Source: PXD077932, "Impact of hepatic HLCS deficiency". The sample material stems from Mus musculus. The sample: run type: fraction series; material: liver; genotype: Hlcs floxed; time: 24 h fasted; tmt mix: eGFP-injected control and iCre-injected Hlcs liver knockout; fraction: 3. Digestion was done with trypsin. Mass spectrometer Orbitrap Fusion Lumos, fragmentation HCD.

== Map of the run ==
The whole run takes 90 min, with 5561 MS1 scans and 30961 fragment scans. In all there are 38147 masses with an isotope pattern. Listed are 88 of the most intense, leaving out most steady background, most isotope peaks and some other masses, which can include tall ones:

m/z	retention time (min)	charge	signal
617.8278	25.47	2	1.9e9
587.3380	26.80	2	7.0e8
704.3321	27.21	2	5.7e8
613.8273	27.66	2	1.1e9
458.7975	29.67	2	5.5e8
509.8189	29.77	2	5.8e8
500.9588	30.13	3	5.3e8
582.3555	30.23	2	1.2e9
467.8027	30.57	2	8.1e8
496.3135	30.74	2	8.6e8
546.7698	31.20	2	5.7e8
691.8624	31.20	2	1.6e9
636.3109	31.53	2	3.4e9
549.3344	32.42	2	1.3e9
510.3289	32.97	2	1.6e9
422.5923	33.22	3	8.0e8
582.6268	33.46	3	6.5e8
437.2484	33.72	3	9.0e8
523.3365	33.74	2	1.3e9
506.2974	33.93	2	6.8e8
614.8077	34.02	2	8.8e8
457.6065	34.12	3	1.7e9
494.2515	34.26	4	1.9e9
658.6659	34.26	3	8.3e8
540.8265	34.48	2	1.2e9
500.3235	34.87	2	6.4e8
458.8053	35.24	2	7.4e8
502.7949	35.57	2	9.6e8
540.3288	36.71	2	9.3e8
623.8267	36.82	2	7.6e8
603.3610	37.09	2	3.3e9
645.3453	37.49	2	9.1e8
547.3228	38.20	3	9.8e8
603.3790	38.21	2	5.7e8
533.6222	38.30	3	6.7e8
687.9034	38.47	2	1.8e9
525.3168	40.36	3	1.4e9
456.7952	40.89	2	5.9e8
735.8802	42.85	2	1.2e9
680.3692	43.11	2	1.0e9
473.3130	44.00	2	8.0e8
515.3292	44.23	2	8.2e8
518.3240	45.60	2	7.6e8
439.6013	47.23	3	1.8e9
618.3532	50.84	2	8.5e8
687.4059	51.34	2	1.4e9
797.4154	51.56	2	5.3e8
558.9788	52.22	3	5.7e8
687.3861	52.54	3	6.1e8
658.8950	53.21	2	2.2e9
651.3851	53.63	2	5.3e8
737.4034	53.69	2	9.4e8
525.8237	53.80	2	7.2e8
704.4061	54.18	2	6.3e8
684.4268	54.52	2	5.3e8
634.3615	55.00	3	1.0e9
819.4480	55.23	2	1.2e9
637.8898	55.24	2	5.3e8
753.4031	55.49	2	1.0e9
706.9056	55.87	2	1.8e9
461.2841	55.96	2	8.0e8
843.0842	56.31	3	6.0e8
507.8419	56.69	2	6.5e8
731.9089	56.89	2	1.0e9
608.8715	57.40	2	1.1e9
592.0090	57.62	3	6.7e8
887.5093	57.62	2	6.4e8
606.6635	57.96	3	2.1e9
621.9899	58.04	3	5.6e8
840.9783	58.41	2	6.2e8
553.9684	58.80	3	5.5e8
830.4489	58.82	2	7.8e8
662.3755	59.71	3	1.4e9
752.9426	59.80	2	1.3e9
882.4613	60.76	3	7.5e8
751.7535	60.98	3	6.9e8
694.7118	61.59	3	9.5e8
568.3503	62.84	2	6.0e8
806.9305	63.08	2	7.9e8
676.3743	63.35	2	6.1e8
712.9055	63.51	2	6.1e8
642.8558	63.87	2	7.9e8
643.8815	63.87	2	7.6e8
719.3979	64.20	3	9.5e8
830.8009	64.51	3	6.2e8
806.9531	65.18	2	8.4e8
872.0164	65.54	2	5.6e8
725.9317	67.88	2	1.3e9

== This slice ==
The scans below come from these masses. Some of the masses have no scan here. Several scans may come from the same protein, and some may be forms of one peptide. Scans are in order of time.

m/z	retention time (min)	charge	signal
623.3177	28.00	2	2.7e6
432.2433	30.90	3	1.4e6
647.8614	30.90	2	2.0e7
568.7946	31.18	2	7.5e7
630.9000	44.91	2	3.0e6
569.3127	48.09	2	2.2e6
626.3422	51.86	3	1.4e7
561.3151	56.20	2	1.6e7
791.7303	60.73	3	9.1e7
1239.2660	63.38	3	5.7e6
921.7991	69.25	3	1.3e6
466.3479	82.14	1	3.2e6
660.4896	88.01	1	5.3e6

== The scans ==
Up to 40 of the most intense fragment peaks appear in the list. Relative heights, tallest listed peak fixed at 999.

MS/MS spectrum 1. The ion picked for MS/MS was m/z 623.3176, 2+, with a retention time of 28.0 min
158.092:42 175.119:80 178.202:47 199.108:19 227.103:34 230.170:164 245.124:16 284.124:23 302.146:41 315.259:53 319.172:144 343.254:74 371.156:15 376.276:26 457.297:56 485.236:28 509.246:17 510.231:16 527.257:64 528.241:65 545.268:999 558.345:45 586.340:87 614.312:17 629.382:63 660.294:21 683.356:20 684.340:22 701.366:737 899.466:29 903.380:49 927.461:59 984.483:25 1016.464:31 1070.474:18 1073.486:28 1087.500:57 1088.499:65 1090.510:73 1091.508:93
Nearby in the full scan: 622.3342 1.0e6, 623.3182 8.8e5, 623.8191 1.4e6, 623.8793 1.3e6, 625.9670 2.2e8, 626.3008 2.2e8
Assignment: [TMT6plex]-LNEDPEGSR (99%)
From: ADP-ribose glycohydrolase OARD1 (Oard1, Q8R5F3)
Ion assignments: 158.092 -> y_1-NH3, 175.119 -> y_1, 199.108 -> internal-PE-CO, 227.103 -> internal-PE, 230.170 -> whole tag, 245.124 -> y_2-NH3, 284.124 -> internal-PEG, 302.146 -> y_3-NH3, 315.259 -> a_1, 319.172 -> y_3, 343.254 -> b_1, 371.156 -> internal-PEGS, 457.297 -> b_2, 527.257 -> y_5-H2O, 528.241 -> y_5-NH3, 545.268 -> y_5, 558.345 -> a_3, 586.340 -> b_3, 614.312 -> parent-H2O(2+), 660.294 -> y_6, 683.356 -> b_4-H2O, 684.340 -> b_4-NH3, 701.366 -> b_4, 899.466 -> a_6, 903.380 -> y_8, 927.461 -> b_6, 984.483 -> b_7

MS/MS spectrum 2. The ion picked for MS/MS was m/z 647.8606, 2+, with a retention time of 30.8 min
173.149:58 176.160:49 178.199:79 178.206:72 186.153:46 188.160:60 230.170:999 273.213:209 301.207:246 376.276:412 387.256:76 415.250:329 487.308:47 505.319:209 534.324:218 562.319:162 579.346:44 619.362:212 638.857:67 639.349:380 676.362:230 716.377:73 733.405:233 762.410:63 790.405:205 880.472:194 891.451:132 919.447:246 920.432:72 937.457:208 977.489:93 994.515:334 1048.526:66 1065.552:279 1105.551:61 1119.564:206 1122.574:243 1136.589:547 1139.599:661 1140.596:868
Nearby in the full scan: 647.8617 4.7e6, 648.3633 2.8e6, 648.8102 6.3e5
Assignment: [TMT6plex]-ANFNNEK[TMT6plex] (99%)
From: Acylphosphatase-1 (Acyp1, P56376)
Ion assignments: 230.170 -> whole tag, 273.213 -> a_1, 301.207 -> b_1, 376.276 -> y_1, 387.256 -> a_2, 415.250 -> b_2, 487.308 -> y_2-H2O, 505.319 -> y_2, 534.324 -> a_3, 562.319 -> b_3, 619.362 -> y_3, 638.857 -> parent-H2O(2+), 639.349 -> parent-NH3(2+), 676.362 -> b_4, 716.377 -> y_4-NH3, 733.405 -> y_4, 762.410 -> a_5, 790.405 -> b_5, 880.472 -> y_5, 891.451 -> a_6, 919.447 -> b_6, 977.489 -> y_6-NH3, 994.515 -> y_6

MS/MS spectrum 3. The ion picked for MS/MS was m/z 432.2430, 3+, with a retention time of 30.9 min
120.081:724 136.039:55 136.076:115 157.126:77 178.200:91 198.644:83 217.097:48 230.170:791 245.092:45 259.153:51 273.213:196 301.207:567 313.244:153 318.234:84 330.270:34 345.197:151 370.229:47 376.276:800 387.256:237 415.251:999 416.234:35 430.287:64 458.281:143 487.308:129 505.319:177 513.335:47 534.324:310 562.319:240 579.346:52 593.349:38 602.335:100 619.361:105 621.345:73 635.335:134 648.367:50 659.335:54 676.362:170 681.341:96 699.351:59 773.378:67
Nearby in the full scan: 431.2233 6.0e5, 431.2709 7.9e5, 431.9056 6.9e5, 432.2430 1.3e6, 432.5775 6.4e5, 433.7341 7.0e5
Same neutral mass as scan 2, in a different charge state and at about the same time. The peaks in common include scan 2's b_1, b_2, b_3, b_4, y_1, y_2 and y_3.
Assignment: [TMT6plex]-ANFNNEK[TMT6plex] (99%)
From: Acylphosphatase-1 (Acyp1, P56376)
Ion assignments: 120.081 -> imm F, 230.170 -> whole tag, 273.213 -> a_1, 301.207 -> b_1, 376.276 -> y_1, 387.256 -> a_2, 415.251 -> b_2, 487.308 -> y_2-H2O, 505.319 -> y_2, 534.324 -> a_3, 562.319 -> b_3, 602.335 -> y_3-NH3, 619.361 -> y_3, 648.367 -> a_4, 659.335 -> b_4-NH3, 676.362 -> b_4, 773.378 -> b_5-NH3

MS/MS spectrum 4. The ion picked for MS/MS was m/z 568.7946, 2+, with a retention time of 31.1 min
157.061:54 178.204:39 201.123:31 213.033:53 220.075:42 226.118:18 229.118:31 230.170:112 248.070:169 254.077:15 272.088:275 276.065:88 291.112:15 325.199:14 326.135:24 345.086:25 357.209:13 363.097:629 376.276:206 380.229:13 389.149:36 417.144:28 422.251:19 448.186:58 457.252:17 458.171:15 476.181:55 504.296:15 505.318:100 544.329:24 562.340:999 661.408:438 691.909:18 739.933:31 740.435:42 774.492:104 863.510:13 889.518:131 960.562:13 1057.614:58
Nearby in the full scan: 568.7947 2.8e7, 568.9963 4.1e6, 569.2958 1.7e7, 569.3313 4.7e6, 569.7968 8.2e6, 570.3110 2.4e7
Assignment: SC[Carbamidomethyl]DLVGEK[TMT6plex] (99%)
From: Cation-dependent mannose-6-phosphate receptor (M6pr, P24668)
Ion assignments: 201.123 -> internal-DL-CO, 220.075 -> a_2, 229.118 -> internal-DL, 230.170 -> whole tag, 248.070 -> b_2, 276.065 -> internal-C[Carbamidomethyl]D, 345.086 -> b_3-H2O, 363.097 -> b_3, 376.276 -> y_1, 389.149 -> internal-C[Carbamidomethyl]DL, 448.186 -> a_4, 458.171 -> b_4-H2O, 476.181 -> b_4, 505.318 -> y_2, 544.329 -> y_3-H2O, 562.340 -> y_3, 661.408 -> y_4, 774.492 -> y_5, 889.518 -> y_6

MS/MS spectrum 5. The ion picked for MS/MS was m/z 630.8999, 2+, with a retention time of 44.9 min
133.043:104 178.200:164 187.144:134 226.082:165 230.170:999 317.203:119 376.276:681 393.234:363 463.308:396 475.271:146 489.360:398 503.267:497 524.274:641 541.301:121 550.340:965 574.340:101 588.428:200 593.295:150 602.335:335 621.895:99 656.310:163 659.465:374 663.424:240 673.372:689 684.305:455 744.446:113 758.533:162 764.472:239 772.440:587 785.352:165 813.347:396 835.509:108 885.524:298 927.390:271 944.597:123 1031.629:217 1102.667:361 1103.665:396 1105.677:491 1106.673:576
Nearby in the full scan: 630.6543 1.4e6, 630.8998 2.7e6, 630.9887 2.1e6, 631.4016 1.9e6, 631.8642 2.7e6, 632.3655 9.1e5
Assignment: [TMT6plex]-SGEVAVLK[TMT6plex] (99%)
From: ADP-ribose glycohydrolase OARD1 (Oard1, Q8R5F3)
Ion assignments: 230.170 -> whole tag, 317.203 -> b_1, 376.276 -> y_1, 475.271 -> a_3, 489.360 -> y_2, 503.267 -> b_3, 574.340 -> a_4, 588.428 -> y_3, 602.335 -> b_4, 621.895 -> parent-H2O(2+), 659.465 -> y_4, 673.372 -> b_5, 744.446 -> a_6, 758.533 -> y_5, 772.440 -> b_6, 885.524 -> b_7, 944.597 -> y_7
Probably mixed in: [TMT6plex]-YMC[Carbamidomethyl]ENQATISSK[TMT6plex] (3+), giving 463.308 -> y_2, 524.274 -> b_2, 550.340 -> y_3, 663.424 -> y_4, 684.305 -> b_3, 764.472 -> y_5, 813.347 -> b_4, 835.509 -> y_6, 927.390 -> b_5

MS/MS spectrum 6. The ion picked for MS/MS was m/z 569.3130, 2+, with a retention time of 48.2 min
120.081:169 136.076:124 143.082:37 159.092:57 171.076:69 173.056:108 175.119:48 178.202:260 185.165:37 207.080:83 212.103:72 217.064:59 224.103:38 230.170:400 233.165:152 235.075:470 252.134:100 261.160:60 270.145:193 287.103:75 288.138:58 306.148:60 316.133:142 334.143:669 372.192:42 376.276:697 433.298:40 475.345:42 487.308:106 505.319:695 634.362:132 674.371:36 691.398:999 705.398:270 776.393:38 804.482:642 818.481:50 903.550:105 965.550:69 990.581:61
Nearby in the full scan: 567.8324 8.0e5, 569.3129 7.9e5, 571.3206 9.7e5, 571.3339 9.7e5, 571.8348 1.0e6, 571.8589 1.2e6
Assignment: M[Oxidation]SVIWEK[TMT6plex] (99%)
From: Dihydropyrimidinase (Dpys, Q9EQF5)
Ion assignments: 159.092 -> imm W, 171.076 -> b_2-CH4SO, 207.080 -> a_2, 217.064 -> b_2-H2O, 230.170 -> whole tag, 235.075 -> b_2, 270.145 -> b_3-CH4SO, 306.148 -> a_3, 316.133 -> b_3-H2O, 334.143 -> b_3, 376.276 -> y_1, 487.308 -> y_2-H2O, 505.319 -> y_2, 674.371 -> y_3-NH3, 691.398 -> y_3, 804.482 -> y_4, 903.550 -> y_5, 990.581 -> y_6

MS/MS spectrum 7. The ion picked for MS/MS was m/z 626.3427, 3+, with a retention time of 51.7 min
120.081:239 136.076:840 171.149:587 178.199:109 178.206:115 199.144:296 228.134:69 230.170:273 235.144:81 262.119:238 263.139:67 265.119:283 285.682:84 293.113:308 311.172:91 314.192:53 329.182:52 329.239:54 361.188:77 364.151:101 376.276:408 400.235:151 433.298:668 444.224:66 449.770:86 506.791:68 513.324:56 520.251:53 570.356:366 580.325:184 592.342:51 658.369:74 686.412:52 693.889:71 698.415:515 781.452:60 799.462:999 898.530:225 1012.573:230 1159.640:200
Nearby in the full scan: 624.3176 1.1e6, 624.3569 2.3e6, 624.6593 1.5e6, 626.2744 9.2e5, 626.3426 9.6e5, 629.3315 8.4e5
Assignment: VVYEAGVFNVTAGHGK[TMT6plex] (99%)
From: Dihydropyrimidinase (Dpys, Q9EQF5)
Ion assignments: 120.081 -> imm F, 136.076 -> imm Y, 171.149 -> a_2, 199.144 -> b_2, 228.134 -> internal-AGV, 230.170 -> whole tag, 235.144 -> internal-VY-CO, 262.119 -> internal-FN, 263.139 -> internal-VY, 265.119 -> internal-YE-CO, 285.682 -> y_3(2+), 293.113 -> internal-YE, 314.192 -> y_4(2+), 329.182 -> internal-VTAG, 361.188 -> internal-VFN, 364.151 -> internal-YEA, 376.276 -> y_1, 400.235 -> y_6(2+), 433.298 -> y_2, 449.770 -> y_7(2+), 506.791 -> y_8(2+), 570.356 -> y_3, 580.325 -> y_9(2+), 658.369 -> y_11(2+), 693.889 -> y_12(2+), 698.415 -> y_5, 781.452 -> y_6-H2O, 799.462 -> y_6, 898.530 -> y_7, 1012.573 -> y_8, 1159.640 -> y_9

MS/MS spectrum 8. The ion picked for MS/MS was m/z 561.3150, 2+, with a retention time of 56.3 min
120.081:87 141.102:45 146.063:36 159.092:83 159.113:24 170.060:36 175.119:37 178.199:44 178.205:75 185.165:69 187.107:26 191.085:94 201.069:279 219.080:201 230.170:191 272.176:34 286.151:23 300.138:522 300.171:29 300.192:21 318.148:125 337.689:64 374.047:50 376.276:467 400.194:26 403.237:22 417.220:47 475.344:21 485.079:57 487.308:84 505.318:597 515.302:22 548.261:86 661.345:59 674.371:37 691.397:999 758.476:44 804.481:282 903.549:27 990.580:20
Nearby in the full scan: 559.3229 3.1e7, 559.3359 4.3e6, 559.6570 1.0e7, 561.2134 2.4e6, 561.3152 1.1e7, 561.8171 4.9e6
Relative to scan 6, the neutral mass is about 16.00 Da lighter. The peaks in common include that scan's y_1, y_2, y_3, y_4, y_5 and y_6. Shifted by that mass: that scan's b_2 to 219.080, b_3 to 318.148.
Assignment: MSVIWEK[TMT6plex] (99%)
From: Dihydropyrimidinase (Dpys, Q9EQF5)
Ion assignments: 159.092 -> imm W, 159.113 -> internal-SV-CO, 187.107 -> internal-SV, 191.085 -> a_2, 201.069 -> b_2-H2O, 219.080 -> b_2, 230.170 -> whole tag, 272.176 -> internal-IW-CO, 300.138 -> b_3-H2O, 300.171 -> internal-IW, 300.192 -> internal-SVI, 318.148 -> b_3, 376.276 -> y_1, 487.308 -> y_2-H2O, 505.318 -> y_2, 674.371 -> y_3-NH3, 691.397 -> y_3, 804.481 -> y_4, 903.549 -> y_5, 990.580 -> y_6

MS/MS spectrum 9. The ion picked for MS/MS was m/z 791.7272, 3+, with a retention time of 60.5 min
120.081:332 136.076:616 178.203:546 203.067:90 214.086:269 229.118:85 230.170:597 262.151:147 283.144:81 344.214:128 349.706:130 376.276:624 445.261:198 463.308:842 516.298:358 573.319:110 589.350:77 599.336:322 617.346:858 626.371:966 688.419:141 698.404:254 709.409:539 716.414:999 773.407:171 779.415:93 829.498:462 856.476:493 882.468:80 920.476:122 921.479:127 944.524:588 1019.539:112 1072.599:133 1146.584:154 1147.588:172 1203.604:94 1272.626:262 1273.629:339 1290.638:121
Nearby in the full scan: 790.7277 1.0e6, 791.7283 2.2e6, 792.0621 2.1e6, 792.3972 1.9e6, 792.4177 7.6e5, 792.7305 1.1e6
Assignment: [TMT6plex]-NTATVLDSDGSYFM[Oxidation]YSK[TMT6plex] (99%)
From: Ig gamma-2A chain C region secreted form (P01864)
Ion assignments: 120.081 -> imm F, 136.076 -> imm Y, 203.067 -> internal-DS, 229.118 -> internal-LD, 230.170 -> whole tag, 344.214 -> b_1, 376.276 -> y_1, 445.261 -> b_2, 463.308 -> y_2, 516.298 -> b_3, 589.350 -> a_4, 599.336 -> b_4-H2O, 617.346 -> b_4, 626.371 -> y_3, 688.419 -> a_5, 698.404 -> b_5-H2O, 709.409 -> y_4-CH4SO, 716.414 -> b_5, 773.407 -> y_4, 829.498 -> b_6, 856.476 -> y_5-CH4SO, 920.476 -> y_5, 921.479 -> y_5 iso1, 944.524 -> b_7, 1019.539 -> y_6-CH4SO, 1146.584 -> b_9, 1147.588 -> b_9 iso1, 1203.604 -> b_10, 1272.626 -> b_11-H2O, 1273.629 -> b_11-H2O iso1, 1290.638 -> b_11

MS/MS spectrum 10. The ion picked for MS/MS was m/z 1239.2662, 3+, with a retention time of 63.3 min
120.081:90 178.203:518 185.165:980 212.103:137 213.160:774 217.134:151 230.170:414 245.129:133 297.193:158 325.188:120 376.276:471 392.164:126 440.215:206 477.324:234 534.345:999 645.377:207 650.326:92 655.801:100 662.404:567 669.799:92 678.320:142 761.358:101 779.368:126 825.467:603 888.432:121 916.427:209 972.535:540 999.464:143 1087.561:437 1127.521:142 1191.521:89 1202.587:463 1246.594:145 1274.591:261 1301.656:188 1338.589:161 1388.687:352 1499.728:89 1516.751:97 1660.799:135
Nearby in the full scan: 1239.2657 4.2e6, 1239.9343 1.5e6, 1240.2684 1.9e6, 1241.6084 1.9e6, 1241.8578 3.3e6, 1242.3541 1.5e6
Assignment: [TMT6plex]-LPGGIDTHTHM[Oxidation]QFPFMGSQSVDDFYQGTK[TMT6plex] (45%) / [TMT6plex]-LPGGIDTHTHMQFPFM[Oxidation]GSQSVDDFYQGTK[TMT6plex] (25%) / [TMT6plex]-LP[Oxidation]GGIDTHTHMQFPFMGSQSVDDFYQGTK[TMT6plex] (15%)
Too few site-determining ions to place the modification firmly.
From: Dihydropyrimidinase (Dpys, Q9EQF5)
Ion assignments (best match): 120.081 -> imm F, 212.103 -> internal-PGG, 217.134 -> internal-FP-CO, 230.170 -> whole tag, 245.129 -> internal-FP, 325.188 -> internal-PGGI, 376.276 -> y_1, 440.215 -> internal-PGGID, 477.324 -> y_2, 534.345 -> y_3, 645.377 -> y_4-NH3, 662.404 -> y_4, 825.467 -> y_5, 972.535 -> y_6, 1087.561 -> y_7, 1202.587 -> y_8, 1301.656 -> y_9, 1388.687 -> y_10, 1499.728 -> y_11-NH3, 1516.751 -> y_11, 1660.799 -> y_13

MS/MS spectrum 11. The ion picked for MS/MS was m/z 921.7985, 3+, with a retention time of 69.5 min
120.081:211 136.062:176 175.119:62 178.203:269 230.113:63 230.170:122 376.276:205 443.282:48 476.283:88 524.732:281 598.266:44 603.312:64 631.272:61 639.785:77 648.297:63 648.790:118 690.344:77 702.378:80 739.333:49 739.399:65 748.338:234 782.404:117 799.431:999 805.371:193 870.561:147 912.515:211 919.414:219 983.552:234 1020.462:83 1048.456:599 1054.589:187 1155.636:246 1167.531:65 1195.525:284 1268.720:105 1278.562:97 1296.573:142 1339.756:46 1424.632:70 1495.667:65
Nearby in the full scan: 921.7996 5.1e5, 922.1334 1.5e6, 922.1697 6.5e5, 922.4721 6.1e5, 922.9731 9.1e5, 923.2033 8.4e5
Assignment: [TMT6plex]-VNC[Carbamidomethyl]SDNEFTQALTAAIPPESLTR (99%)
From: MICOS complex subunit Mic60 (Immt, Q8CAQ8)
Ion assignments: 120.081 -> imm F, 175.119 -> y_1, 230.113 -> internal-TQ, 230.170 -> whole tag, 443.282 -> b_2, 476.283 -> y_4, 603.312 -> b_3, 690.344 -> b_4, 702.378 -> y_6, 782.404 -> y_7-NH3, 799.431 -> y_7, 805.371 -> b_5, 912.515 -> y_8, 919.414 -> b_6, 983.552 -> y_9, 1020.462 -> a_7, 1048.456 -> b_7, 1054.589 -> y_10, 1155.636 -> y_11, 1167.531 -> a_8, 1195.525 -> b_8, 1268.720 -> y_12, 1278.562 -> b_9-H2O, 1296.573 -> b_9, 1339.756 -> y_13, 1424.632 -> b_10, 1495.667 -> b_11

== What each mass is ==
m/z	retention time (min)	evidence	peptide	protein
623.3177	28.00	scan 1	[TMT6plex]-LNEDPEGSR	Oard1
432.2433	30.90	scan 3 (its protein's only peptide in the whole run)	[TMT6plex]-ANFNNEK[TMT6plex]	Acyp1 (rests on one peptide)
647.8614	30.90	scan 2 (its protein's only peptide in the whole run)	[TMT6plex]-ANFNNEK[TMT6plex]	Acyp1 (rests on one peptide)
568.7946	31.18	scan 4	SC[Carbamidomethyl]DLVGEK[TMT6plex]	M6pr
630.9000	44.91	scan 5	[TMT6plex]-SGEVAVLK[TMT6plex]	Oard1
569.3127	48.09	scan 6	M[Oxidation]SVIWEK[TMT6plex]	Dpys
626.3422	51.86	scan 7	VVYEAGVFNVTAGHGK[TMT6plex]	Dpys
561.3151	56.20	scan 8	MSVIWEK[TMT6plex]	Dpys
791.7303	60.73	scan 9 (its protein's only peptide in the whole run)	[TMT6plex]-NTATVLDSDGSYFM[Oxidation]YSK[TMT6plex]	Ig gamma-2A chain C region secreted form (P01864) (rests on one peptide)
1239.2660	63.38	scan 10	[TMT6plex]-LPGGIDTHTHM[Oxidation]QFPFMGSQSVDDFYQGTK[TMT6plex] (site uncertain)	Dpys
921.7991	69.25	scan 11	[TMT6plex]-VNC[Carbamidomethyl]SDNEFTQALTAAIPPESLTR	Immt
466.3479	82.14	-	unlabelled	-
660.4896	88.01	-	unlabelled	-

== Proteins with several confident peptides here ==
- Scans 1 and 5: 2 peptides of ADP-ribose glycohydrolase OARD1 (Oard1, Q8R5F3). These scans cover residues 5-13 and 65-72 of its 152 residues.
- Scans 6, 7, 8 and 10: 3 peptides of Dihydropyrimidinase (Dpys, Q9EQF5). These scans cover residues 60-88, 356-362 and 446-461 of its 519 residues.